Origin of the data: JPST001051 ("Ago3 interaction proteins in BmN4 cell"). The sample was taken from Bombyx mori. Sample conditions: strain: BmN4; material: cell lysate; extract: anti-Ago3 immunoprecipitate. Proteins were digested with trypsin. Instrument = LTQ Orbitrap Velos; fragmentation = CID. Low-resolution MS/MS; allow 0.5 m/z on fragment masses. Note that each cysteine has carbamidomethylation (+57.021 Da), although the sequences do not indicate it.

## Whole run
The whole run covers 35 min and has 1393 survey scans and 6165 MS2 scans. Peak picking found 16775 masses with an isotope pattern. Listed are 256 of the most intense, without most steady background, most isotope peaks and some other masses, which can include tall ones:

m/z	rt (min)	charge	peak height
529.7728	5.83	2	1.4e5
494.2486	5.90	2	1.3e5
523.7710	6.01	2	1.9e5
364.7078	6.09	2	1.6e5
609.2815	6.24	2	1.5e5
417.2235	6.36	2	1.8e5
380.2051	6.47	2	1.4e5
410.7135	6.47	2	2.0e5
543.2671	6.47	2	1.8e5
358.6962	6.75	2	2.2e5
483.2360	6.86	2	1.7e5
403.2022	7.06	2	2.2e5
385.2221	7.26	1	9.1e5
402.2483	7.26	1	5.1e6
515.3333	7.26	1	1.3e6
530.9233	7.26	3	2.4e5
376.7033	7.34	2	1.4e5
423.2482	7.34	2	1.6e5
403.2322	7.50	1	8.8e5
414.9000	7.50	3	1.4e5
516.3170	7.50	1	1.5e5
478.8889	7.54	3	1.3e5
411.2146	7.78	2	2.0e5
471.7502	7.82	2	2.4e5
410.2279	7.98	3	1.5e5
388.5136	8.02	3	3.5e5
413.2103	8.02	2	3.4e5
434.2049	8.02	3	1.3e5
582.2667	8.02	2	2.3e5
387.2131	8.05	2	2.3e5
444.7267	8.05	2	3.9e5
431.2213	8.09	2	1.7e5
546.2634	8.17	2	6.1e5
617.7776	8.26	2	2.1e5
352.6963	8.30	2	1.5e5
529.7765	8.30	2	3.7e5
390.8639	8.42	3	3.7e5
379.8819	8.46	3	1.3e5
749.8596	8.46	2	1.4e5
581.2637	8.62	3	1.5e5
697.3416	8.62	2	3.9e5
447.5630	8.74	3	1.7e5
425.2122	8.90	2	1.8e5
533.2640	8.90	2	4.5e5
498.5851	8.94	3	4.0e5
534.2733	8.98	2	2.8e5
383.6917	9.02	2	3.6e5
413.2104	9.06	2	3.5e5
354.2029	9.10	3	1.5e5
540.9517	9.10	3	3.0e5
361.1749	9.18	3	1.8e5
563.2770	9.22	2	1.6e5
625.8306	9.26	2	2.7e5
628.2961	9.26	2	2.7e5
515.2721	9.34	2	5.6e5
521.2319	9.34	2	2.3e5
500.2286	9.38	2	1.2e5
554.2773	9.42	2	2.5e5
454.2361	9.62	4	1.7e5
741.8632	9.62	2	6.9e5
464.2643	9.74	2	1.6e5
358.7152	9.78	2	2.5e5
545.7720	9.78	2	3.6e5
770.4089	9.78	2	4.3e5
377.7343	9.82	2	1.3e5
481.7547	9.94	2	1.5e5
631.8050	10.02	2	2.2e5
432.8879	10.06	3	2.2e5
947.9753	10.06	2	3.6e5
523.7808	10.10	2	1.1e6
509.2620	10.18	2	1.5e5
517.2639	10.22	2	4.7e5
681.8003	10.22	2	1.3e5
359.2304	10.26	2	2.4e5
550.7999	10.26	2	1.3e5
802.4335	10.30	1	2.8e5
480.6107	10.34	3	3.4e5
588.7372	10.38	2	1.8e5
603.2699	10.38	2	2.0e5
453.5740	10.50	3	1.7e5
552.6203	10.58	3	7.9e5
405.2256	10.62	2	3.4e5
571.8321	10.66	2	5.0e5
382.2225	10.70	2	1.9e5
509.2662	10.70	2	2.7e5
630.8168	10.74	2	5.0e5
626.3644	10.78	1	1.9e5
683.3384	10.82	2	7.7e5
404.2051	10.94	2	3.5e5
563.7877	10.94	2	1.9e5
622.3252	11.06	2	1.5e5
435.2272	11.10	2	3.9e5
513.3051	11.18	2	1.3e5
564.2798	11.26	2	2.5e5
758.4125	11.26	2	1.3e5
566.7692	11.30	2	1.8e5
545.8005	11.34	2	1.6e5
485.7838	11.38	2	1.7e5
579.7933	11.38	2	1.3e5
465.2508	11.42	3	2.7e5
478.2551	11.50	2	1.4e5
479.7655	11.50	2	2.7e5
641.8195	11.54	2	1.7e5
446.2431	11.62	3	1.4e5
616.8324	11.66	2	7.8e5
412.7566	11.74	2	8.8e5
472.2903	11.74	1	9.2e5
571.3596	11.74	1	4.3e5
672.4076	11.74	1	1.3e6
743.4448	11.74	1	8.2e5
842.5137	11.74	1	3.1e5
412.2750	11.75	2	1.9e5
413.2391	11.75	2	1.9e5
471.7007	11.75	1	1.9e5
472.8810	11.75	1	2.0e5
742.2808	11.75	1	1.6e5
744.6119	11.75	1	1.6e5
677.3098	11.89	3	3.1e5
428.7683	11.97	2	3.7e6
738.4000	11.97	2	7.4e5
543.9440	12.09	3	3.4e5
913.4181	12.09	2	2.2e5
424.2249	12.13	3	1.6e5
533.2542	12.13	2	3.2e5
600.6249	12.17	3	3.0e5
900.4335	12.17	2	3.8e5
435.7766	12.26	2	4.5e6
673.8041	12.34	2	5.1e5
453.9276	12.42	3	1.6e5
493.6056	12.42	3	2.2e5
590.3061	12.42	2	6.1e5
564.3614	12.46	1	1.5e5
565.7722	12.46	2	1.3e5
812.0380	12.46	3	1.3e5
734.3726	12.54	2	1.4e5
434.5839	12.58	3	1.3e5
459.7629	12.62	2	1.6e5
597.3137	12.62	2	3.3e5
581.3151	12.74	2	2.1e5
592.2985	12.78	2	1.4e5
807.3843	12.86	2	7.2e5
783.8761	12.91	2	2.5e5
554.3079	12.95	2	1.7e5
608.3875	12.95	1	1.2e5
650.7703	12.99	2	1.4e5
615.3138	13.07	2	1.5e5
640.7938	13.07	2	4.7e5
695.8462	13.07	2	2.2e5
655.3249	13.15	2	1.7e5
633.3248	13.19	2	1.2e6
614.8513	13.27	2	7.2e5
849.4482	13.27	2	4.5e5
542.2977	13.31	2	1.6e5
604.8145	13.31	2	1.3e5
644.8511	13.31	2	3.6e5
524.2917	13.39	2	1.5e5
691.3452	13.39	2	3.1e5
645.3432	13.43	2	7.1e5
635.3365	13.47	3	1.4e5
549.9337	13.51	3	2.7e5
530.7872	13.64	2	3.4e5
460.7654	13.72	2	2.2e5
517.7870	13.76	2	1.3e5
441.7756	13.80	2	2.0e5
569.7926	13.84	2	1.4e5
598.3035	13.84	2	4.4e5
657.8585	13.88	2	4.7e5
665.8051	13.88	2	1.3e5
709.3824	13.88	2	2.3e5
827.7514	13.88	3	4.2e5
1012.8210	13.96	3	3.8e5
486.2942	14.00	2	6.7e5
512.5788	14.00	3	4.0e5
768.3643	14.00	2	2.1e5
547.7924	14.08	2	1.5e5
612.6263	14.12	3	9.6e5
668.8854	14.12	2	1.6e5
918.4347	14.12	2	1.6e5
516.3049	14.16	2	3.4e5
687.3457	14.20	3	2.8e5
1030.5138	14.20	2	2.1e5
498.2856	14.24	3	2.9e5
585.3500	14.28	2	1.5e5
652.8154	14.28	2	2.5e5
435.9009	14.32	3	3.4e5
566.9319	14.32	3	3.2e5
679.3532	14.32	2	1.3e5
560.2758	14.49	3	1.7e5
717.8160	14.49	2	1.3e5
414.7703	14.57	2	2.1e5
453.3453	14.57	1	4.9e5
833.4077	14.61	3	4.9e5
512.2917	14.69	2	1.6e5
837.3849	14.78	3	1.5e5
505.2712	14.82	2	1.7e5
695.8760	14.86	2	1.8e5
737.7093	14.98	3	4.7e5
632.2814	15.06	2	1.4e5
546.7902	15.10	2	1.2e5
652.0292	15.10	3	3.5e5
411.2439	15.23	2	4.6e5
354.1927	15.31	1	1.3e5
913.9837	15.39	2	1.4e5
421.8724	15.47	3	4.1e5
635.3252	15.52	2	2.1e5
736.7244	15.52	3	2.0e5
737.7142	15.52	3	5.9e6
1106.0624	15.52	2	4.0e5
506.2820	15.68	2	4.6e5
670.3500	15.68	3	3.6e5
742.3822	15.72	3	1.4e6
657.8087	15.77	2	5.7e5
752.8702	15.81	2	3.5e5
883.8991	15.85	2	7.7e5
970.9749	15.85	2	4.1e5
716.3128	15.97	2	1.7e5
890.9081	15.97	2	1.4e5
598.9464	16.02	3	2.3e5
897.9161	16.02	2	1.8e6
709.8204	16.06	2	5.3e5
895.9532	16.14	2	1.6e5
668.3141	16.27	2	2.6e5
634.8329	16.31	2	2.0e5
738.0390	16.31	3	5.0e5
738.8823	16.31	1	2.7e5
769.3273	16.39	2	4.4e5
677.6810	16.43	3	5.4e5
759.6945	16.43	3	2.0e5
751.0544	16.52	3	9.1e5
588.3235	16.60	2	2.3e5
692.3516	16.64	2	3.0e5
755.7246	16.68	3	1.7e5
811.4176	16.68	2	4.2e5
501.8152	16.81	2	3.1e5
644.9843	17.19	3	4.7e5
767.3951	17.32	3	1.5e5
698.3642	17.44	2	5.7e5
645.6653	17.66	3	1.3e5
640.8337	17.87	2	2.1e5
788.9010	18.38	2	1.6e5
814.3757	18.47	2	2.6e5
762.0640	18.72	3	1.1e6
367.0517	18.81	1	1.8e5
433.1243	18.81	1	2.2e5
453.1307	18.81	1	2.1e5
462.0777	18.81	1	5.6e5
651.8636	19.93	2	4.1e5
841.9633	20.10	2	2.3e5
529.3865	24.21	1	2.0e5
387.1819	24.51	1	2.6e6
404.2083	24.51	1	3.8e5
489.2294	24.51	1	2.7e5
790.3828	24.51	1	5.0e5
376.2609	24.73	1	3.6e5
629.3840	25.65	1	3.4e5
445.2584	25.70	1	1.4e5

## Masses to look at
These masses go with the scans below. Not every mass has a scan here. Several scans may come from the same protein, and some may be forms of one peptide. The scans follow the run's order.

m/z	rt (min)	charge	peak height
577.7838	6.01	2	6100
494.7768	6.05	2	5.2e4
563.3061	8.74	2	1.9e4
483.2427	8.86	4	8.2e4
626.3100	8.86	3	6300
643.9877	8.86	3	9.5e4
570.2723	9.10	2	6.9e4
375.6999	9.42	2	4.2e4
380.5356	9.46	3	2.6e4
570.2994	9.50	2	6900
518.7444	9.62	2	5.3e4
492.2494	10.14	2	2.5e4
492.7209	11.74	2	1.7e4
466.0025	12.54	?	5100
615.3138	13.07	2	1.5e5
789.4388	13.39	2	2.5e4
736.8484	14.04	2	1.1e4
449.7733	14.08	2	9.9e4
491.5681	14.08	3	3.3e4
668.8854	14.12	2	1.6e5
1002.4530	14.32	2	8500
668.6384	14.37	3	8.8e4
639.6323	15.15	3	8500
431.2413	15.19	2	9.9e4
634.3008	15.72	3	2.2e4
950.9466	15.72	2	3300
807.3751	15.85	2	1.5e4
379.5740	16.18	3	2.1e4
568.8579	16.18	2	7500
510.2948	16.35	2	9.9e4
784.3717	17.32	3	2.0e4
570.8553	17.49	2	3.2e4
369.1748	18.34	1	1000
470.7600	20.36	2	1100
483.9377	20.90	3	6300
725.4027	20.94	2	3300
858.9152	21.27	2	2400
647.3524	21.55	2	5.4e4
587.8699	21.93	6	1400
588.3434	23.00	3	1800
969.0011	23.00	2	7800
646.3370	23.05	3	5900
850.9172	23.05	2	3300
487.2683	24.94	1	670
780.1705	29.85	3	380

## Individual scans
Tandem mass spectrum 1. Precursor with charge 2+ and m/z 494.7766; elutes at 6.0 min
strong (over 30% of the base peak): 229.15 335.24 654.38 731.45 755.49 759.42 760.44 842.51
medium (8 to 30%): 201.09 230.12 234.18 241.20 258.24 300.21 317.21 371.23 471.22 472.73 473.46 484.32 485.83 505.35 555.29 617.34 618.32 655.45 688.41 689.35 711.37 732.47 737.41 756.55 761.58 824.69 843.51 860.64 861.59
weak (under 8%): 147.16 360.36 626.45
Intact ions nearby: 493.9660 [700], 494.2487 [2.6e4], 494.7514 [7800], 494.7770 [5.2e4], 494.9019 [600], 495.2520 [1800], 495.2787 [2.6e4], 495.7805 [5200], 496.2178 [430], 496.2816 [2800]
Proposed peptide: TRPEAVTSK
Probability: 0.99
Lower-ranked matches: -
From: Piwi-like protein Siwi (Siwi, A8D8P8)
Marked peaks: y_1+ at 147.16, y_2+ at 234.18, b_2-NH3+ at 241.20, b_2+ at 258.24, y_3-H2O+ at 317.21, y_3+ at 335.24, b_4+ at 484.32, p-H2O++ at 485.83, y_5+ at 505.35, b_5+ at 555.29, y_6-NH3+ at 617.34, y_6-NH3+ isotope at 618.32, a_6+ at 626.45, b_6+ at 654.38, b_6+ isotope at 655.45, y_7+ at 731.45, y_7+ isotope at 732.47, b_7-H2O+ at 737.41, b_7+ at 755.49, b_7+ isotope at 756.55, b_8+ at 842.51, b_8+ isotope at 843.51

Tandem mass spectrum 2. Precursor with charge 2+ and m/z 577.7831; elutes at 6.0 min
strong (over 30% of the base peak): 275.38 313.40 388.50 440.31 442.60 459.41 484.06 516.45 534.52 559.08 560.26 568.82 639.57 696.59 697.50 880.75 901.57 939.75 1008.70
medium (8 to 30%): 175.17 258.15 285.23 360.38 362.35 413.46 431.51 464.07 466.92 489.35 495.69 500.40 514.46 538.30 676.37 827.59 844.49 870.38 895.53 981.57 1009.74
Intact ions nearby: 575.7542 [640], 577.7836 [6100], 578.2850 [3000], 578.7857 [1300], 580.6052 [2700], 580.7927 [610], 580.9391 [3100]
Proposed peptide: RPGEQAGPSQQ
Probability: 0.99
Lower-ranked matches: -
From: Piwi-like protein Siwi (Siwi, A8D8P8)
Marked peaks: y_2-NH3+ at 258.15, y_2+ at 275.38, y_3+ at 362.35, b_4+ at 440.31, y_4+ at 459.41, y_5+ at 516.45, p-H2O++ at 568.82, b_6+ at 639.57, b_7+ at 696.59, b_7+ isotope at 697.50, y_8-NH3+ at 827.59, y_8+ at 844.49, b_9+ at 880.75, y_9+ at 901.57, y_10-NH3+ at 981.57, b_10+ at 1008.70, b_10+ isotope at 1009.74

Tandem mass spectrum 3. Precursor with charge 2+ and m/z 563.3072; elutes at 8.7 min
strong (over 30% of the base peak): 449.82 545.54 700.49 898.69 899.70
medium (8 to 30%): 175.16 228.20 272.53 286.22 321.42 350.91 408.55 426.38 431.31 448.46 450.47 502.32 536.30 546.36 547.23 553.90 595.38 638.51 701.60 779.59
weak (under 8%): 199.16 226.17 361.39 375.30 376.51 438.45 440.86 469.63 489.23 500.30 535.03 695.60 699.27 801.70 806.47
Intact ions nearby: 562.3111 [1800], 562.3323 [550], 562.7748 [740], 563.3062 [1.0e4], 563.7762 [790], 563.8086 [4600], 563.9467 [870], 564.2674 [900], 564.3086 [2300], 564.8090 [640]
Proposed peptide: AGVPTPTAQAGR
Probability: 0.99
Lower-ranked matches: -
From: Piwi-like protein Siwi (Siwi, A8D8P8)
Marked peaks: y_1+ at 175.16, b_3+ at 228.20, y_3-NH3+ at 286.22, y_7++ at 350.91, b_5+ at 426.38, y_4+ at 431.31, y_9-H2O++ at 440.86, y_9++ at 449.82, y_5+ at 502.32, b_8+ at 695.60, y_7+ at 700.49, y_7+ isotope at 701.60, b_9-NH3+ at 806.47, y_9+ at 898.69, y_9+ isotope at 899.70

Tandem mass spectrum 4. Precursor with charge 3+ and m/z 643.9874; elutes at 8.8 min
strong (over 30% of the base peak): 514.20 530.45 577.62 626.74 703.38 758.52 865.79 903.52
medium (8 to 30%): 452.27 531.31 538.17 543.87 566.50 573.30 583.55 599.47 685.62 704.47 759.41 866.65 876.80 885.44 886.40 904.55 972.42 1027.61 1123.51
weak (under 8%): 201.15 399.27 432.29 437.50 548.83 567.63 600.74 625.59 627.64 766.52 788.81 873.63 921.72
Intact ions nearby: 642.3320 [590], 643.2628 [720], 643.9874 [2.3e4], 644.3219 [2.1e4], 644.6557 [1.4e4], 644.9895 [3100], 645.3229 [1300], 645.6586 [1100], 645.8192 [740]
Proposed peptide: VTPTTHEHPGDIDVQQR
Probability: 0.90
Lower-ranked matches: -
From: Piwi-like protein Siwi (Siwi, A8D8P8)
Marked peaks: b_2+ at 201.15, b_4+ at 399.27, y_11+++ at 432.29, y_7++ at 437.50, b_8++ at 452.27, y_9++ at 514.20, y_4+ at 530.45, y_15+++ at 577.62, y_6+ at 758.52, y_6+ isotope at 759.41, y_15++ at 865.79, y_7+ at 873.63, b_8-H2O+ at 885.44, b_8-H2O+ isotope at 886.40, b_8+ at 903.52, b_8+ isotope at 904.55, y_9+ at 1027.61

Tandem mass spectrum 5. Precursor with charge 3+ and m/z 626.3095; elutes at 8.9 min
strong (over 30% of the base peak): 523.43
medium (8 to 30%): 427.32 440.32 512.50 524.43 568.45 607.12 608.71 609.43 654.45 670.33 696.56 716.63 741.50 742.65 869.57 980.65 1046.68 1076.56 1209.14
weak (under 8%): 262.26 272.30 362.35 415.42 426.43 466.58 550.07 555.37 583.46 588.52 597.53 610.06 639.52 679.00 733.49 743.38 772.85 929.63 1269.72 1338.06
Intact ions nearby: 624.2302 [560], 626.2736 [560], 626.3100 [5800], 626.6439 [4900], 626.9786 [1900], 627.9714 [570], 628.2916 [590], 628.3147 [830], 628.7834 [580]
Against scan 2, this peptide measures about 722.36 Da heavier. Shared peaks include that scan's b_4+, b_6+ and b_7+.
Proposed peptide: RPGEQAGPSQQSMPPGPR
Probability: 0.99
Lower-ranked matches: -
From: Piwi-like protein Siwi (Siwi, A8D8P8)
Marked peaks: y_5++ at 262.26, y_2+ at 272.30, y_4+ at 426.43, b_4+ at 440.32, y_5+ at 523.43, y_5+ isotope at 524.43, b_5+ at 568.45, b_6+ at 639.52, y_6+ at 654.45, b_7+ at 696.56, y_7+ at 741.50, y_8+ at 869.57, a_10+ or y_9-NH3+ at 980.65

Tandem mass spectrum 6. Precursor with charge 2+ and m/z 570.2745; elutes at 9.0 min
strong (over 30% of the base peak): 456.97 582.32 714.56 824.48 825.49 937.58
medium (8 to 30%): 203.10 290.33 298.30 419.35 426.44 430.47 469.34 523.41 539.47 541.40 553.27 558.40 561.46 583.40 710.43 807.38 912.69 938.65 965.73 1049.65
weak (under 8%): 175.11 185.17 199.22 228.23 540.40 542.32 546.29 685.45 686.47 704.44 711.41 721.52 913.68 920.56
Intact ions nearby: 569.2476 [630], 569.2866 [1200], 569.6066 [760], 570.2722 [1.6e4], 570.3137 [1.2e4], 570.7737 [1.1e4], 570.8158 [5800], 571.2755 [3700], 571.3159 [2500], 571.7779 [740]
Proposed peptide: TTINQYEDR
Probability: 0.99
Lower-ranked matches: -
From: Piwi-like protein Siwi (Siwi, A8D8P8)
Marked peaks: b_2-H2O+ at 185.17, b_2+ at 203.10, y_2+ at 290.33, b_3-H2O+ at 298.30, y_3+ at 419.35, b_4+ at 430.47, y_7++ at 469.34, b_5-NH3+ at 541.40, b_5+ at 558.40, p-H2O++ at 561.46, y_4+ at 582.32, y_4+ isotope at 583.40, b_6-NH3+ at 704.44, y_5+ at 710.43, y_5+ isotope at 711.41, b_6+ at 721.52, y_6-NH3+ at 807.38, y_6+ at 824.48, y_6+ isotope at 825.49, y_7-NH3+ at 920.56, y_7+ at 937.58, y_7+ isotope at 938.65

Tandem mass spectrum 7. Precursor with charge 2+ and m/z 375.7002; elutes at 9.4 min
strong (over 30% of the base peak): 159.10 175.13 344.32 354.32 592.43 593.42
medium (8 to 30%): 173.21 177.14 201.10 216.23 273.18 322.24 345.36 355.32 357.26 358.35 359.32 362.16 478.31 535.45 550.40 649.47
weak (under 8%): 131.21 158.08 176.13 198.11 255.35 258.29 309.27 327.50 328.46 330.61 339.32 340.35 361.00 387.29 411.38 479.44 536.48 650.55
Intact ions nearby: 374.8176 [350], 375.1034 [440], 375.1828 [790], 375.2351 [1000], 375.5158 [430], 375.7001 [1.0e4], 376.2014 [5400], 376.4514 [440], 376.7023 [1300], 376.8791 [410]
Proposed peptide: TGGGVGFR
Probability: 0.99
Lower-ranked matches: -
From: Piwi-like protein Siwi (Siwi, A8D8P8)
Marked peaks: a_2+ at 131.21, y_1-NH3+ at 158.08, b_2+ at 159.10, y_1+ at 175.13, b_3-H2O+ at 198.11, b_3+ at 216.23, b_4-H2O+ at 255.35, b_4+ at 273.18, y_2+ at 322.24, b_5-H2O+ at 354.32, b_5-H2O+ isotope at 355.32, y_3-NH3+ at 362.16, b_6-H2O+ at 411.38, y_4+ at 478.31, y_4+ isotope at 479.44, y_5+ at 535.45, y_5+ isotope at 536.48, y_6+ at 592.43, y_6+ isotope at 593.42, y_7+ at 649.47, y_7+ isotope at 650.55

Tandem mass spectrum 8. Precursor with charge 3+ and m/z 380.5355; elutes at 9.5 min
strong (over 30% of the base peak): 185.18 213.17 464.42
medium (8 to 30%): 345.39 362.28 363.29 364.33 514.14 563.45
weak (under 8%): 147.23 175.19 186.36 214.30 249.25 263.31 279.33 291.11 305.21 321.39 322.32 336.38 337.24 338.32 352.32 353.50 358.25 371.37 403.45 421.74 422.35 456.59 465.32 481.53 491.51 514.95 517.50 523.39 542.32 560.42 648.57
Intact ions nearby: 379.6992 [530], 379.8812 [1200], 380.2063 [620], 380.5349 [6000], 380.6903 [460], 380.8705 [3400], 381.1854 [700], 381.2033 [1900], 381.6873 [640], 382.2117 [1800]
Proposed peptide: IVMTDYNKR
Probability: 0.90
Lower-ranked matches: -
From: Piwi-like protein Siwi (Siwi, A8D8P8)
Marked peaks: y_1+ at 175.19, a_2+ at 185.18, b_2+ at 213.17, b_6++ at 362.28, y_7++ at 464.42, y_8++ at 514.14, b_5+ at 560.42

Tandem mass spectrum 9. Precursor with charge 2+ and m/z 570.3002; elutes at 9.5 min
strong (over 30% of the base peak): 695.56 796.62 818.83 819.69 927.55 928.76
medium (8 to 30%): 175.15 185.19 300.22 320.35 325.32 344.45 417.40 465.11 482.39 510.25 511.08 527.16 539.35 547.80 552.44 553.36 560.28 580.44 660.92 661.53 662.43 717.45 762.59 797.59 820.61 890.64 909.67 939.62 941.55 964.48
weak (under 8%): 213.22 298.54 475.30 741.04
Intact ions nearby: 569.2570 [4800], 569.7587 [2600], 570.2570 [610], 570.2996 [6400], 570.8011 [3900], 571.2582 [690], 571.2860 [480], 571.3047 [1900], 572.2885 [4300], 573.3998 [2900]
Same neutral mass as scan 8, at another charge and at about the same time. The peaks in common include that scan's b_2+, b_5+ and y_1+.
Proposed peptide: IVMTDYNKR
Probability: 0.99
Lower-ranked matches: -
From: Piwi-like protein Siwi (Siwi, A8D8P8)
Marked peaks: y_1+ at 175.15, a_2+ at 185.19, b_2+ at 213.22, b_3+ at 344.45, y_3+ at 417.40, b_5+ at 560.28, y_4+ at 580.44, y_5+ at 695.56, y_6+ at 796.62, y_6+ isotope at 797.59, y_7-H2O+ at 909.67, y_7+ at 927.55

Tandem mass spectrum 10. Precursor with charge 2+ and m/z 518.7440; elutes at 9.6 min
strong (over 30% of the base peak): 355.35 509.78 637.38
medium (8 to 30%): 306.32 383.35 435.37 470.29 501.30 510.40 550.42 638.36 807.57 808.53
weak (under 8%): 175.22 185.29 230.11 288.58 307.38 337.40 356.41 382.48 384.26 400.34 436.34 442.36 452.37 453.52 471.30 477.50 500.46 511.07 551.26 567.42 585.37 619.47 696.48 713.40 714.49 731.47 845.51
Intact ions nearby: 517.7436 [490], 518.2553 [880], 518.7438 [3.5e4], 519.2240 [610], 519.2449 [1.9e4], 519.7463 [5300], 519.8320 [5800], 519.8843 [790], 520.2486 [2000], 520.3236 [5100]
Proposed peptide: QTGLSDEMR
Probability: 0.99
Lower-ranked matches: -
From: Piwi-like protein Siwi (Siwi, A8D8P8)
Marked peaks: y_1+ at 175.22, b_2+ at 230.11, y_2+ at 306.32, b_4-H2O+ at 382.48, b_4-NH3+ at 383.35, b_4-NH3+ isotope at 384.26, b_4+ at 400.34, y_3+ at 435.37, y_3+ isotope at 436.34, b_5-NH3+ at 470.29, b_5-NH3+ isotope at 471.30, p-H2O++ at 509.78, y_4+ at 550.42, y_4+ isotope at 551.26, b_6-NH3+ at 585.37, y_5-H2O+ at 619.47, y_5+ at 637.38, y_5+ isotope at 638.36, b_7-H2O+ at 713.40, b_7-NH3+ at 714.49, b_7+ at 731.47, y_7+ at 807.57, y_7+ isotope at 808.53, b_8-NH3+ at 845.51

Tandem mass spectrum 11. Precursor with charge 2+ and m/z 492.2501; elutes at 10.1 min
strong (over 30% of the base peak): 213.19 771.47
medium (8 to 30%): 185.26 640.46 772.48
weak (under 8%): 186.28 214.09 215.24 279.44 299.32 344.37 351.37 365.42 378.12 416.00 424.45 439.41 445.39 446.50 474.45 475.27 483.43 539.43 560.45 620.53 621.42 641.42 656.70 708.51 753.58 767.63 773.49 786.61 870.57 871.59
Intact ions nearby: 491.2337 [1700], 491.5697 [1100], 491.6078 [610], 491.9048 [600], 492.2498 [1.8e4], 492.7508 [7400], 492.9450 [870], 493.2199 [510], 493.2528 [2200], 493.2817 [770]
Compared with scan 9, this peptide measures about 156.10 Da lighter. Recurring here: that scan's b_2+ and b_5+. Moved by the same mass: that scan's y_4+ to 424.45 (y_3+ here), y_5+ to 539.43 (y_4+ here), y_6+ to 640.46 (y_5+ here), y_7+ to 771.47 (y_6+ here).
Proposed peptide: IVMTDYNK
Probability: 0.99
Lower-ranked matches: -
From: Piwi-like protein Siwi (Siwi, A8D8P8)
Marked peaks: a_2+ at 185.26, b_2+ at 213.19, y_3+ at 424.45, y_4+ at 539.43, b_5+ at 560.45, y_5+ at 640.46, y_5+ isotope at 641.42, y_6-H2O+ at 753.58, y_6+ at 771.47, y_6+ isotope at 772.48, y_7+ at 870.57, y_7+ isotope at 871.59

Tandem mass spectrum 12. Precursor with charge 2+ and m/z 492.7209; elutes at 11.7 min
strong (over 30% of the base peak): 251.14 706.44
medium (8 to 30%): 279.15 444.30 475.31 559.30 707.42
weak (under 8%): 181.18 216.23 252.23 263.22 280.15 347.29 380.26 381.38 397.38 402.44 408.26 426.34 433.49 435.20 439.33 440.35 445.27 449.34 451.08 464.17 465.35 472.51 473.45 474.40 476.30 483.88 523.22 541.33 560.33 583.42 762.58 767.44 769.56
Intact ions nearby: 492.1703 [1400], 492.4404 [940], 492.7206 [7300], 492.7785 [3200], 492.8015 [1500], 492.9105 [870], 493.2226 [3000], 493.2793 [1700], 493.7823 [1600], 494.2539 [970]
Proposed peptide: DYFDPEAK
Probability: 0.99
Lower-ranked matches: -
From: Piwi-like protein Siwi (Siwi, A8D8P8)
Marked peaks: a_2+ at 251.14, b_2+ at 279.15, y_3+ at 347.29, b_3-H2O+ at 408.26, y_4+ at 444.30, y_4+ isotope at 445.27, p-H2O++ at 483.88, y_5+ at 559.30, y_5+ isotope at 560.33, y_6+ at 706.44, y_6+ isotope at 707.42

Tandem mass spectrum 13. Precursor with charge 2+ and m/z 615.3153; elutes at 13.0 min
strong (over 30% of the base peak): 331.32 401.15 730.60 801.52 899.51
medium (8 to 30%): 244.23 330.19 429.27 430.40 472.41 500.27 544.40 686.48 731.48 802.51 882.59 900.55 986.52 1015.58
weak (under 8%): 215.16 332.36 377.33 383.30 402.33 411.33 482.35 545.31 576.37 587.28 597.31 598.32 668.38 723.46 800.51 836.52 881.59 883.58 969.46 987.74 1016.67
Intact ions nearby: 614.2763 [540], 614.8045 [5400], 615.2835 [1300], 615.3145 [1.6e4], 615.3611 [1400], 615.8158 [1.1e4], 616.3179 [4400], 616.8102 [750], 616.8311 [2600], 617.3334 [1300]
Proposed peptide: VDDVAWNVSPK
Probability: 0.99
Lower-ranked matches: -
From: Piwi-like protein Siwi (Siwi, A8D8P8)
Marked peaks: b_2+ at 215.16, y_2+ at 244.23, b_3+ at 330.19, y_3+ at 331.32, y_7++ at 401.15, b_4-H2O+ at 411.33, b_4+ at 429.27, a_5+ at 472.41, b_5-H2O+ at 482.35, b_5+ at 500.27, y_5+ at 544.40, y_5+ isotope at 545.31, b_6-H2O+ at 668.38, b_6+ at 686.48, y_6+ at 730.60, y_6+ isotope at 731.48, b_7+ at 800.51, y_7+ at 801.52, y_7+ isotope at 802.51, b_8-H2O+ at 881.59, y_8-H2O+ at 882.59, b_8+ at 899.51, y_8+ at 900.55, b_9-NH3+ at 969.46, b_9+ at 986.52, y_9+ at 1015.58, y_9+ isotope at 1016.67

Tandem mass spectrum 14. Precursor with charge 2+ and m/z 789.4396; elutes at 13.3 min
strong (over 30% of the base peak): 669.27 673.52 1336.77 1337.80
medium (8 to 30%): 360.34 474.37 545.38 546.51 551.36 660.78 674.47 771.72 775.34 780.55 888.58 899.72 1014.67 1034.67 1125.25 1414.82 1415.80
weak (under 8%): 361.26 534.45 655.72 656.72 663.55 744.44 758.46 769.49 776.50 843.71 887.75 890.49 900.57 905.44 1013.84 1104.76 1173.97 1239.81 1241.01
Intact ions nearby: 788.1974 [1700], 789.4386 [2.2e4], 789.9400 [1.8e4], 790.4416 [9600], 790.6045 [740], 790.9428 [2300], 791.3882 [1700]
Proposed peptide: QLPPENIIQANNVK
Probability: 0.99
Lower-ranked matches: -
From: Piwi-like protein Siwi (Siwi, A8D8P8)
Marked peaks: y_3+ at 360.34, y_4+ at 474.37, y_5+ at 545.38, y_5+ isotope at 546.51, y_12++ at 669.27, y_6+ at 673.52, y_6+ isotope at 674.47, y_7-NH3+ at 769.49, p-H2O++ at 780.55, b_8-H2O+ at 887.75, b_8-NH3+ at 888.58, y_8+ at 899.72, y_9+ at 1013.84, b_10+ at 1104.76, y_11+ at 1239.81, y_11+ isotope at 1241.01, y_12+ at 1336.77, y_12+ isotope at 1337.80, b_13-NH3+ at 1414.82, b_13-NH3+ isotope at 1415.80

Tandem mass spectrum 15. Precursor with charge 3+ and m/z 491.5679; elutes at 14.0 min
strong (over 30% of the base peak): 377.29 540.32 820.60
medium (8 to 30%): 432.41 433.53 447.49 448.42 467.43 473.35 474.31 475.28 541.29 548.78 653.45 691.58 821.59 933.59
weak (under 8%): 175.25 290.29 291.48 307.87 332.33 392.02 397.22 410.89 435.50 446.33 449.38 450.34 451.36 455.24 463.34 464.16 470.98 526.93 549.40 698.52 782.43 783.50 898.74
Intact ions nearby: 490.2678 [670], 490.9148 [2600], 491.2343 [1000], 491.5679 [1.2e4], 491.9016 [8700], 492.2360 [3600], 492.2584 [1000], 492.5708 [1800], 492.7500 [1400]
Proposed peptide: LHPDPMELYSDR
Probability: 0.99
Lower-ranked matches: -
From: Piwi-like protein Siwi (Siwi, A8D8P8)
Marked peaks: y_1+ at 175.25, y_2+ at 290.29, y_3+ at 377.29, y_6++ at 392.02, b_7++ at 410.89, b_4+ at 463.34, b_8++ at 467.43, y_4+ at 540.32, y_4+ isotope at 541.29, b_9++ at 548.78, y_5+ at 653.45, y_6+ at 782.43, b_7+ at 820.60, b_7+ isotope at 821.59, b_8+ at 933.59

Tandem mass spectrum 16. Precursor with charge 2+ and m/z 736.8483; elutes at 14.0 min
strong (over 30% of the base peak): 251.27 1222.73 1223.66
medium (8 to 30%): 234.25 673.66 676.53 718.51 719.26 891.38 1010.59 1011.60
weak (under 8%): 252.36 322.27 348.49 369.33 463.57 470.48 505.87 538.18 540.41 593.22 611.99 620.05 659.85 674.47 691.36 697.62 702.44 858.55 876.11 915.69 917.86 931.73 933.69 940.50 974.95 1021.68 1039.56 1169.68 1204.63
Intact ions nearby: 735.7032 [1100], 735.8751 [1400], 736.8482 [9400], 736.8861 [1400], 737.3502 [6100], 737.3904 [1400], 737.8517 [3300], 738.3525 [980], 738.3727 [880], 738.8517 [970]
Proposed peptide: LHPDPMELYSDR
Probability: 0.90
Lower-ranked matches: -
From: Piwi-like protein Siwi (Siwi, A8D8P8)
Marked peaks: b_2-NH3+ at 234.25, b_2+ at 251.27, b_3+ at 348.49, y_8++ at 505.87, y_4+ at 540.41, y_10++ at 611.99, b_6+ at 691.36, b_8-H2O+ at 915.69, b_8+ at 933.69, y_8+ at 1010.59, y_8+ isotope at 1011.60, y_10-H2O+ at 1204.63, y_10+ at 1222.73, y_10+ isotope at 1223.66

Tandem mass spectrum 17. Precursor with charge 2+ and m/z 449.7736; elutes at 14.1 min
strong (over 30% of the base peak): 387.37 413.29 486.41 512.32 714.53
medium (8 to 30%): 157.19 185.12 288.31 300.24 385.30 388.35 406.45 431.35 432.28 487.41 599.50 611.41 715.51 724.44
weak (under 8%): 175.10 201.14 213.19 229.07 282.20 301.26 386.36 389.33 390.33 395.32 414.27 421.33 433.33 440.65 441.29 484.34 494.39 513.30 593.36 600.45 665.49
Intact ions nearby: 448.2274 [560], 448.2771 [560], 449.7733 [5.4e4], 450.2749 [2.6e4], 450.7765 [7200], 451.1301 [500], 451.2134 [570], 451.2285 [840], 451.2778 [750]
Proposed peptide: SPDLVVIR
Probability: 0.99
Lower-ranked matches: -
From: Piwi-like protein Siwi (Siwi, A8D8P8)
Marked peaks: a_2+ or y_1-H2O+ at 157.19, y_1+ at 175.10, b_2+ at 185.12, b_3-H2O+ at 282.20, y_2+ at 288.31, b_3+ or y_5++ at 300.24, a_4+ at 385.30, y_3+ at 387.37, y_3+ isotope at 388.35, b_4-H2O+ at 395.32, y_7++ at 406.45, b_4+ at 413.29, b_4+ isotope at 414.27, a_5+ at 484.34, y_4+ at 486.41, y_4+ isotope at 487.41, b_5-H2O+ at 494.39, b_5+ at 512.32, b_5+ isotope at 513.30, b_6-H2O+ at 593.36, y_5+ at 599.50, y_5+ isotope at 600.45, b_6+ at 611.41, y_6+ at 714.53, y_6+ isotope at 715.51, b_7+ at 724.44

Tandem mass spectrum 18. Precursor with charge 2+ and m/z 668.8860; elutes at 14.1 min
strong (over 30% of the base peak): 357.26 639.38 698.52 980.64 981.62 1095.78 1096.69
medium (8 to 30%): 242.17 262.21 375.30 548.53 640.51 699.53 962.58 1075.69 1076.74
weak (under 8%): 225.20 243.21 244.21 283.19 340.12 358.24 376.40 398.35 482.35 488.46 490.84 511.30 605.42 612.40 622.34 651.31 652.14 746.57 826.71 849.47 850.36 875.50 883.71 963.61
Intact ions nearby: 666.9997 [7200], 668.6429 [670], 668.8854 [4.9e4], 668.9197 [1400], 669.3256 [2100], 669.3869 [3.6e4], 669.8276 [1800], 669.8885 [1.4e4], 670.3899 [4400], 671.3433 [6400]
Proposed peptide: IQDPGQPLLISR
Probability: 0.99
Lower-ranked matches: -
From: Piwi-like protein Siwi (Siwi, A8D8P8)
Marked peaks: b_2-NH3+ at 225.20, b_2+ at 242.17, y_2-H2O+ at 244.21, y_2+ at 262.21, b_3-NH3+ at 340.12, b_3+ at 357.26, y_3+ at 375.30, y_3+ isotope at 376.40, y_4+ at 488.46, y_9++ at 490.84, b_5+ at 511.30, y_10++ at 548.53, y_11++ at 612.40, b_6-NH3+ at 622.34, b_6+ at 639.38, b_6+ isotope at 640.51, y_6+ at 698.52, y_6+ isotope at 699.53, y_7+ at 826.71, b_8+ at 849.47, y_8+ at 883.71, b_9+ at 962.58, y_9+ at 980.64, y_9+ isotope at 981.62, b_10+ at 1075.69, b_10+ isotope at 1076.74, y_10+ at 1095.78, y_10+ isotope at 1096.69

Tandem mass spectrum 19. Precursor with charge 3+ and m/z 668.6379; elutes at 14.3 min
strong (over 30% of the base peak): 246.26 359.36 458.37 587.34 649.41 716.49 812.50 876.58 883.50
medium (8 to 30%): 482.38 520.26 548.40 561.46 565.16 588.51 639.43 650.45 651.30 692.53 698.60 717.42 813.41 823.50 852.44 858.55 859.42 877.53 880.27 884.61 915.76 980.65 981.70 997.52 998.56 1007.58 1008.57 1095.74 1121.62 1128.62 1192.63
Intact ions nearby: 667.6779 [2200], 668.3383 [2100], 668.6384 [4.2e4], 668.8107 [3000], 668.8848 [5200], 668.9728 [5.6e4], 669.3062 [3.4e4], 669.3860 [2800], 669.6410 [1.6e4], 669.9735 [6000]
Proposed peptide: HDGPIEYANMCEEVIAR
Probability: 0.99
Lower-ranked matches: -
From: Piwi-like protein Siwi (Siwi, A8D8P8)
Marked peaks: y_2+ at 246.26, y_3+ at 359.36, y_4+ at 458.37, b_5+ at 520.26, y_9++ at 561.46, b_10++ at 565.16, y_5+ at 587.34, b_6+ at 649.41, b_6+ isotope at 650.45, y_6+ at 716.49, y_6+ isotope at 717.42, b_7+ at 812.50, b_7+ isotope at 813.41, b_14++ at 823.50, y_7-H2O+ at 858.55, y_7+ or y_15++ at 876.58, b_15++ at 880.27, b_8+ at 883.50, b_8+ isotope at 884.61, b_16++ at 915.76, b_9+ at 997.52, b_9+ isotope at 998.56, y_8+ at 1007.58, y_8+ isotope at 1008.57, y_9+ at 1121.62, b_10+ at 1128.62, y_10+ at 1192.63

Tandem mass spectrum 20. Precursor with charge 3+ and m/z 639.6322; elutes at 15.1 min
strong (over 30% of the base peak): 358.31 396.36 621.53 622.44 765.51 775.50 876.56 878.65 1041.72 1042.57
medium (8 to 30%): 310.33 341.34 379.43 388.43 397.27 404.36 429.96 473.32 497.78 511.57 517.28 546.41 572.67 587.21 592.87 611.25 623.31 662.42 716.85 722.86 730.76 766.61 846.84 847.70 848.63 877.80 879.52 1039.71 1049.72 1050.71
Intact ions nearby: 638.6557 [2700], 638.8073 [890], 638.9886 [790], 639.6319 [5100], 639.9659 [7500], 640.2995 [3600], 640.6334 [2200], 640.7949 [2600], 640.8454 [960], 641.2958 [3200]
Proposed peptide: M[Oxidation]RDENITYIEYYYK
Probability: 0.99
Lower-ranked matches: -
From: Piwi-like protein Siwi (Siwi, A8D8P8)
Marked peaks: y_2+ at 310.33, b_6++ at 388.43, b_7-H2O++ at 429.96, y_3+ at 473.32, b_8-H2O++ at 511.57, b_5+ at 662.42, b_11++ at 722.86, y_5+ at 765.51, y_5+ isotope at 766.61, b_6+ at 775.50, b_7+ at 876.56, y_6+ at 878.65, y_6+ isotope at 879.52, b_8+ at 1039.71, y_7+ at 1041.72, y_7+ isotope at 1042.57

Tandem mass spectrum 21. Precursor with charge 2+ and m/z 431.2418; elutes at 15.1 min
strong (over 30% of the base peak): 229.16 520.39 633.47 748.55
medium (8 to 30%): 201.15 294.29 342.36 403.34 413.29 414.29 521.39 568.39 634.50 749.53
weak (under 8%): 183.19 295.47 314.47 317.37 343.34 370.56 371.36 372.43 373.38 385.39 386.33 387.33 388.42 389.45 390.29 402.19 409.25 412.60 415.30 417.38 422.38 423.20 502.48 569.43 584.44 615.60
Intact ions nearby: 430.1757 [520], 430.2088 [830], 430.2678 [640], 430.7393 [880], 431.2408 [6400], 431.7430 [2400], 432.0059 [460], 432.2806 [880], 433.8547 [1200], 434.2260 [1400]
Proposed peptide: IDIPEFK
Probability: 0.99
Lower-ranked matches: -
From: Piwi-like protein Siwi (Siwi, A8D8P8)
Marked peaks: a_2+ at 201.15, b_2+ at 229.16, y_2+ at 294.29, y_5++ at 317.37, b_3+ at 342.36, y_4+ at 520.39, y_4+ isotope at 521.39, b_5+ at 568.39, b_5+ isotope at 569.43, y_5+ at 633.47, y_5+ isotope at 634.50, y_6+ at 748.55, y_6+ isotope at 749.53

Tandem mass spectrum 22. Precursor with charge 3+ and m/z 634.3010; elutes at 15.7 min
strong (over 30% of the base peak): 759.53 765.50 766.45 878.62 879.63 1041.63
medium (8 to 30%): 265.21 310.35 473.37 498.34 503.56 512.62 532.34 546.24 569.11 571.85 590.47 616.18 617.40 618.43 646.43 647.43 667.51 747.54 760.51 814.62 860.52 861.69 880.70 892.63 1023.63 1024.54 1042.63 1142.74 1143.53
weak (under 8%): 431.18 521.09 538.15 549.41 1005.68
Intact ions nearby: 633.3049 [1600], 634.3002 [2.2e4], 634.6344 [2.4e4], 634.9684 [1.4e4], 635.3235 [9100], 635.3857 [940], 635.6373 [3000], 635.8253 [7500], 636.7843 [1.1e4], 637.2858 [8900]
Relative to scan 20, the neutral mass is about 15.99 Da lighter. Recurring here: that scan's y_2+, y_3+, y_5+, y_6+ and y_7+. Shifted by that mass: scan 20's b_5+ to 646.43, b_6+ to 759.53, b_7+ to 860.52, b_8+ to 1023.63.
Proposed peptide: MRDENITYIEYYYK
Probability: 0.99
Lower-ranked matches: -
From: Piwi-like protein Siwi (Siwi, A8D8P8)
Marked peaks: y_2+ at 310.35, b_7++ at 431.18, y_3+ at 473.37, b_8-H2O++ at 503.56, b_8++ or y_7-H2O++ at 512.62, b_4+ at 532.34, b_9++ at 569.11, y_8++ at 571.85, b_5+ at 646.43, y_5-H2O+ at 747.54, b_6+ at 759.53, b_6+ isotope at 760.51, y_5+ at 765.50, y_5+ isotope at 766.45, b_7+ at 860.52, b_7+ isotope at 861.69, y_6+ at 878.62, y_6+ isotope at 879.63, b_8-H2O+ at 1005.68, b_8+ at 1023.63, b_8+ isotope at 1024.54, y_7+ at 1041.63, y_7+ isotope at 1042.63, y_8+ at 1142.74

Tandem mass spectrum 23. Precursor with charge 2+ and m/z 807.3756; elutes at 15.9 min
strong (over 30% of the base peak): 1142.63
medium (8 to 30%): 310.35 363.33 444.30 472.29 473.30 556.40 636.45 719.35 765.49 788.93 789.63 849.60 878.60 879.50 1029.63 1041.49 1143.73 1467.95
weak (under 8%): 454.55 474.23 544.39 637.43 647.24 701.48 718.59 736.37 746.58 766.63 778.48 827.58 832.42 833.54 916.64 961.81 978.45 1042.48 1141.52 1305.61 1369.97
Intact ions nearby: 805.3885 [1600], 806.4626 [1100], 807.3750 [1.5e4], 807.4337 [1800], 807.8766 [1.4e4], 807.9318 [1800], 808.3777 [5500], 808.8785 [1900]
Relative to scan 22, this peptide measures about 287.14 Da lighter. Shared peaks include that scan's y_2+, y_3+, y_5+, y_6+, y_7+ and y_8+. Shifted by that mass: scan 22's b_6+ to 472.29 (b_4+ here), b_8+ to 736.37 (b_6+ here).
Proposed peptide: DENITYIEYYYK
Probability: 0.99
Lower-ranked matches: -
From: Piwi-like protein Siwi (Siwi, A8D8P8)
Marked peaks: y_2+ at 310.35, a_4+ at 444.30, b_4-H2O+ at 454.55, b_4+ at 472.29, y_3+ at 473.30, y_3+ isotope at 474.23, b_5-NH3+ at 556.40, y_4+ at 636.45, y_4+ isotope at 637.43, b_6-H2O+ at 718.59, b_6-NH3+ at 719.35, b_6+ at 736.37, y_5+ at 765.49, y_5+ isotope at 766.63, b_7-NH3+ at 832.42, b_7+ at 849.60, y_6+ at 878.60, y_6+ isotope at 879.50, b_8+ at 978.45, y_7+ at 1041.49, y_7+ isotope at 1042.48, b_9+ at 1141.52, y_8+ at 1142.63, y_8+ isotope at 1143.73, y_10+ at 1369.97, b_11+ at 1467.95

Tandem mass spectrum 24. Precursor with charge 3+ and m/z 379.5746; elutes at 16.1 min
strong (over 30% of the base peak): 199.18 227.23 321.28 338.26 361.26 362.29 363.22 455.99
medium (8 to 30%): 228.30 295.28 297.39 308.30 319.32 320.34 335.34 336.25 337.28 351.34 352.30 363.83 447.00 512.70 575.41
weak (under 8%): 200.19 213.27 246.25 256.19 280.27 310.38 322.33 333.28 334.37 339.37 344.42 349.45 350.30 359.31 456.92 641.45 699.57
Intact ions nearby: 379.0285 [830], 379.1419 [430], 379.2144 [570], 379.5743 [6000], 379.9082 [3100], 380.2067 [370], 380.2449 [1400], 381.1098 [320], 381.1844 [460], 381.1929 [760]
Proposed peptide: LLLVTEIAHK
Probability: 0.90
Lower-ranked matches: -
From: Piwi-like protein Siwi (Siwi, A8D8P8)
Marked peaks: a_2+ at 199.18, b_2+ at 227.23, b_6++ at 335.34, y_3-H2O+ at 337.28, y_8-H2O++ at 447.00, y_8++ at 455.99, y_9++ at 512.70

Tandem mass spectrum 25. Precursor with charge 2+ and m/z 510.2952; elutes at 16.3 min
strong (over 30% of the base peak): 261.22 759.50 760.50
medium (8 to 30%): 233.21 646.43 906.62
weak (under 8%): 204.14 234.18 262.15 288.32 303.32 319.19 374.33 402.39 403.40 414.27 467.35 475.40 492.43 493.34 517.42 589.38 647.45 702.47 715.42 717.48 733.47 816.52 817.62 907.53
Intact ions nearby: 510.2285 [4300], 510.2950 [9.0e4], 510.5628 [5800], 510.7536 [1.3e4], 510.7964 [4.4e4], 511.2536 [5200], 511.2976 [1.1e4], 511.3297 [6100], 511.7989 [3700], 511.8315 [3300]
Proposed peptide: IFLEDVVGK
Probability: 0.99
Lower-ranked matches: -
From: Piwi-like protein Siwi (Siwi, A8D8P8)
Marked peaks: y_2+ at 204.14, a_2+ at 233.21, b_2+ at 261.22, y_3+ at 303.32, b_3+ at 374.33, y_5+ at 517.42, y_6+ at 646.43, y_6+ isotope at 647.45, b_6+ at 717.48, y_7+ at 759.50, y_7+ isotope at 760.50, b_7+ at 816.52, b_7+ isotope at 817.62, y_8+ at 906.62, y_8+ isotope at 907.53

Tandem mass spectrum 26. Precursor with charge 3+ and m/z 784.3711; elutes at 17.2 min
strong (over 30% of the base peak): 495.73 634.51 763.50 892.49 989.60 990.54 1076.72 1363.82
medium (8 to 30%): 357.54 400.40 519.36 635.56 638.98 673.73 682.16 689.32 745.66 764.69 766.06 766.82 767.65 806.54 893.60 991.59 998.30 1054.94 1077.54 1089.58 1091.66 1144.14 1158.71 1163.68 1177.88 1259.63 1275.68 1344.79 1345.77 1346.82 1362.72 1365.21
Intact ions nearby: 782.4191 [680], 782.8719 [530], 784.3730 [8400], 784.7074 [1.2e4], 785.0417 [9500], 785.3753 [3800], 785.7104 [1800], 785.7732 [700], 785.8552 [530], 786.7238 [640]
Proposed peptide: WGLYQYHVDISPEEDSTGVR
Probability: 0.90
Lower-ranked matches: -
From: Piwi-like protein Siwi (Siwi, A8D8P8)
Marked peaks: y_9++ at 495.73, y_5+ at 519.36, y_6+ at 634.51, y_6+ isotope at 635.56, b_11++ at 682.16, y_7+ at 763.50, y_7+ isotope at 764.69, y_8+ at 892.49, y_8+ isotope at 893.60, y_9+ at 989.60, y_9+ isotope at 990.54, y_17++ at 998.30, y_18++ at 1054.94, y_10+ at 1076.72, y_10+ isotope at 1077.54, b_10+ at 1275.68, b_11-H2O+ at 1344.79, b_11-NH3+ at 1345.77, b_11-NH3+ isotope at 1346.82, b_11+ at 1362.72

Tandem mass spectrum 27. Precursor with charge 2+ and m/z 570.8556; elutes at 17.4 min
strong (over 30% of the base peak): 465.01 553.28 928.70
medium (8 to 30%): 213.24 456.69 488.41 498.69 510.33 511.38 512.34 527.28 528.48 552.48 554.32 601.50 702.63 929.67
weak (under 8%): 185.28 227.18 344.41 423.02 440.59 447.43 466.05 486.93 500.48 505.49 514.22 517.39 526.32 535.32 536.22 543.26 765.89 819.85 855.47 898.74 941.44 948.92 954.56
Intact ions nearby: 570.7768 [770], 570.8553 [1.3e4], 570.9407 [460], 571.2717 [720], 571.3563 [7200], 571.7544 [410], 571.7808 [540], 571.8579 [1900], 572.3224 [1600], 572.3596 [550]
Proposed peptide: VLPETISILR
Probability: 0.90
Lower-ranked matches: -
From: Piwi-like protein Siwi (Siwi, A8D8P8)
Marked peaks: a_2+ at 185.28, b_2+ at 213.24, y_8++ at 465.01, y_4+ at 488.41, y_5+ at 601.50, y_6+ at 702.63, y_8+ at 928.70, y_8+ isotope at 929.67

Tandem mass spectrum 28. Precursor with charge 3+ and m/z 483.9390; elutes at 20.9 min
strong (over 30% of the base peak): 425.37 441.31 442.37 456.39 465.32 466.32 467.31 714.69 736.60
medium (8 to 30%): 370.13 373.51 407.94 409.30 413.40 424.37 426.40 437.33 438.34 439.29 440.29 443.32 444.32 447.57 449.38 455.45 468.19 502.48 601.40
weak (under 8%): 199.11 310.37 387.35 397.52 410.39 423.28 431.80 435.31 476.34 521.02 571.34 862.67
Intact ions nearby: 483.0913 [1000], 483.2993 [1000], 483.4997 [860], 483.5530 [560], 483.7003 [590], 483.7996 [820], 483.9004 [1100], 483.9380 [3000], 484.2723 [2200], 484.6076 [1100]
Proposed peptide: RDTESFIDLIIK
Probability: 0.90
Lower-ranked matches: -
From: Piwi-like protein Siwi (Siwi, A8D8P8)
Marked peaks: y_3+ at 373.51, b_7++ at 425.37, b_4+ at 502.48, b_5-H2O+ at 571.34, y_5+ at 601.40, y_6+ at 714.69, b_6+ at 736.60

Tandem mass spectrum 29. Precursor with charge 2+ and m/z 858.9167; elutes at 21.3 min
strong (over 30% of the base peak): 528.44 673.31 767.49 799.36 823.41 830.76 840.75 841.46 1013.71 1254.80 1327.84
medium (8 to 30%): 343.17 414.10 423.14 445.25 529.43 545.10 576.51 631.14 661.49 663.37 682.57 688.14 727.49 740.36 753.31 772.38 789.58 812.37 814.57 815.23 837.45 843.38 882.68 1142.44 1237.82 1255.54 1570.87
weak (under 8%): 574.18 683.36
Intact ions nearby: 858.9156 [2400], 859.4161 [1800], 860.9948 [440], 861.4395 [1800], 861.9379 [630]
Proposed peptide: M[Oxidation]DTVLQMLSEYAATK
Probability: 0.98
Lower-ranked matches: -
From: Piwi-like protein Siwi (Siwi, A8D8P8)
Marked peaks: b_4-H2O+ at 445.25, b_5+ at 576.51, y_6+ at 682.57, y_8+ at 882.68, y_9+ at 1013.71, y_11-NH3+ at 1237.82, y_11+ at 1254.80, b_11+ at 1327.84, b_14+ at 1570.87

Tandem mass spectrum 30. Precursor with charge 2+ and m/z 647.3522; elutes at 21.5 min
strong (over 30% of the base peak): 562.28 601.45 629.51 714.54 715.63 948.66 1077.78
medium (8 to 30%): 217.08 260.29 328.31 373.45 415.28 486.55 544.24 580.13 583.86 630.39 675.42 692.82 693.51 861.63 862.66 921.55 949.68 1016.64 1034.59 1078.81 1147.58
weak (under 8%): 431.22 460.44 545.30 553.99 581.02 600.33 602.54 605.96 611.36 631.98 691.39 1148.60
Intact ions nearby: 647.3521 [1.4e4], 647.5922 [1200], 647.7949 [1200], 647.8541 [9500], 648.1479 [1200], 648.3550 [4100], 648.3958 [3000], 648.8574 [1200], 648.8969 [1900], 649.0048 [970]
Compared with scan 28, this peptide measures about 156.11 Da lighter. Recurring here: that scan's y_3+, y_5+ and y_6+. Shifted by that mass: scan 28's b_6+ to 580.13 (b_5+ here).
Proposed peptide: DTESFIDLIIK
Probability: 0.99
Lower-ranked matches: -
From: Piwi-like protein Siwi (Siwi, A8D8P8)
Marked peaks: b_2+ at 217.08, y_2+ at 260.29, b_3-H2O+ at 328.31, y_3+ at 373.45, b_4-H2O+ at 415.28, y_7++ at 431.22, y_4+ at 486.55, b_5-H2O+ at 562.28, b_5+ at 580.13, b_5+ isotope at 581.02, y_5+ at 601.45, y_5+ isotope at 602.54, b_6-H2O+ at 675.42, b_6+ at 693.51, y_6+ at 714.54, y_6+ isotope at 715.63, y_7+ at 861.63, y_7+ isotope at 862.66, b_8+ at 921.55, y_8+ at 948.66, y_8+ isotope at 949.68, b_9-H2O+ at 1016.64, b_9+ at 1034.59, y_9+ at 1077.78, y_9+ isotope at 1078.81, b_10+ at 1147.58, b_10+ isotope at 1148.60

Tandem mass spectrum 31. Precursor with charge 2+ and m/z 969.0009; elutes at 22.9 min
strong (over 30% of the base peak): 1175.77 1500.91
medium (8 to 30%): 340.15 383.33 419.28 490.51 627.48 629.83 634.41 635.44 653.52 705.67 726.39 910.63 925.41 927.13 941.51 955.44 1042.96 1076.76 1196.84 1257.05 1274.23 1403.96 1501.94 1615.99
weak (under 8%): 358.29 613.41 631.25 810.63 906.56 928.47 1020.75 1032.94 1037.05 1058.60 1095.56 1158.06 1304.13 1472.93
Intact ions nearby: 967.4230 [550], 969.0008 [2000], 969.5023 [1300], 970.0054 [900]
Proposed peptide: FTSTPEVVEELATWSLK
Probability: 0.90
Lower-ranked matches: -
From: Piwi-like protein Siwi (Siwi, A8D8P8)
Marked peaks: b_4-H2O+ at 419.28, y_5+ at 634.41, y_6+ at 705.67, y_9-H2O+ at 1058.60, y_9+ at 1076.76, y_10+ at 1175.77, y_12+ at 1403.96, y_13+ at 1500.91, y_13+ isotope at 1501.94

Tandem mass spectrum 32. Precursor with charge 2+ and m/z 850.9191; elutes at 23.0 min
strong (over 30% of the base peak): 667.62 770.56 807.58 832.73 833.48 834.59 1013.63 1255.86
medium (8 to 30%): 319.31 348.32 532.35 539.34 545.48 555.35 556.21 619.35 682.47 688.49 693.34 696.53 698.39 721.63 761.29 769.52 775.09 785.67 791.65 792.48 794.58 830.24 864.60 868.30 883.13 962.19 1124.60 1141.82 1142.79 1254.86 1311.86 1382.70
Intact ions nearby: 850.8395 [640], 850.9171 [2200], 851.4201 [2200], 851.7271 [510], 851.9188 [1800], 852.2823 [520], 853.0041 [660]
Relative to scan 29, this peptide measures about 16.00 Da lighter. The peaks in common include that scan's y_6+, y_9+ and y_11+. Moved by the same mass: scan 29's b_11+ to 1311.86.
Proposed peptide: MDTVLQMLSEYAATK
Probability: 0.99
Lower-ranked matches: -
From: Piwi-like protein Siwi (Siwi, A8D8P8)
Marked peaks: y_3+ at 319.31, b_3+ at 348.32, a_5+ at 532.35, y_6+ at 682.47, b_6+ at 688.49, y_7+ at 769.52, y_14++ at 785.67, y_8-H2O+ at 864.60, y_9+ at 1013.63, y_10-NH3+ at 1124.60, y_10+ at 1141.82, y_11+ at 1254.86, b_11+ at 1311.86, b_12+ at 1382.70

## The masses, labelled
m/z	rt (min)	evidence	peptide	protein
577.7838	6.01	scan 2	RPGEQAGPSQQ	Siwi
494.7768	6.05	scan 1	TRPEAVTSK	Siwi
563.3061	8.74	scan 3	AGVPTPTAQAGR	Siwi
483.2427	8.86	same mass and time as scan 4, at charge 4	VTPTTHEHPGDIDVQQR	Siwi
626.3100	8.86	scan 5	RPGEQAGPSQQSMPPGPR	Siwi
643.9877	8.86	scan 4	VTPTTHEHPGDIDVQQR	Siwi
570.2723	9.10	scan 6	TTINQYEDR	Siwi
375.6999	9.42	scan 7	TGGGVGFR	Siwi
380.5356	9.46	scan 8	IVMTDYNKR	Siwi
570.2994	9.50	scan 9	IVMTDYNKR	Siwi
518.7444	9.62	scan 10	QTGLSDEMR	Siwi
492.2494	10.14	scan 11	IVMTDYNK	Siwi
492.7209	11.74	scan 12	DYFDPEAK	Siwi
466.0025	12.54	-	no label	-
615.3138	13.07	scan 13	VDDVAWNVSPK	Siwi
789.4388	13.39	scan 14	QLPPENIIQANNVK	Siwi
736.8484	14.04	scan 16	LHPDPMELYSDR	Siwi
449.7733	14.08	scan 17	SPDLVVIR	Siwi
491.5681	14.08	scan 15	LHPDPMELYSDR	Siwi
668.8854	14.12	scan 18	IQDPGQPLLISR	Siwi
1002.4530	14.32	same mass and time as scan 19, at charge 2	HDGPIEYANMCEEVIAR	Siwi
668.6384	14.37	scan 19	HDGPIEYANMCEEVIAR	Siwi
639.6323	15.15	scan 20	M[Oxidation]RDENITYIEYYYK	Siwi
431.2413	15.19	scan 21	IDIPEFK	Siwi
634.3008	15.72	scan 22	MRDENITYIEYYYK	Siwi
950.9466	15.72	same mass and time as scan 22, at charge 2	MRDENITYIEYYYK	Siwi
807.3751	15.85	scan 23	DENITYIEYYYK	Siwi
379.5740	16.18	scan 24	LLLVTEIAHK	Siwi
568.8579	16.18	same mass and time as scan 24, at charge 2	LLLVTEIAHK	Siwi
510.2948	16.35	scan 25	IFLEDVVGK	Siwi
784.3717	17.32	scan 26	WGLYQYHVDISPEEDSTGVR	Siwi
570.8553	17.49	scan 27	VLPETISILR	Siwi
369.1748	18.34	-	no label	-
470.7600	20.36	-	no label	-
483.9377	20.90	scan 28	RDTESFIDLIIK	Siwi
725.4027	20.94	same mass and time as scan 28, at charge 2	RDTESFIDLIIK	Siwi
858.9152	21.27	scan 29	M[Oxidation]DTVLQMLSEYAATK	Siwi
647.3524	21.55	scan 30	DTESFIDLIIK	Siwi
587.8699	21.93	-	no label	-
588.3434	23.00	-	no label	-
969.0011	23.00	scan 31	FTSTPEVVEELATWSLK	Siwi
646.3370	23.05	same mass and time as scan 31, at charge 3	FTSTPEVVEELATWSLK	Siwi
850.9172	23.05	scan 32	MDTVLQMLSEYAATK	Siwi
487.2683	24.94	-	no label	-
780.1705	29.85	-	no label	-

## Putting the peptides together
- Scans 1, 2, 3, 4, 5, 6, 7, 8, 9, 10, 11, 12, 13, 14, 15, 16, 17, 18, 19, 20, 21, 22, 23, 24, 25, 26, 27, 28, 29, 30, 31 and 32: 28 peptides of Piwi-like protein Siwi (Siwi, A8D8P8). These scans cover residues 27-44, 62-73, 78-94, 125-143, 166-185, 212-223, 270-284, 293-311, 315-329, 336-353, 357-367, 372-385, 391-402, 425-433, 464-480, 492-505, 543-562 and 565-589 of its 899 residues.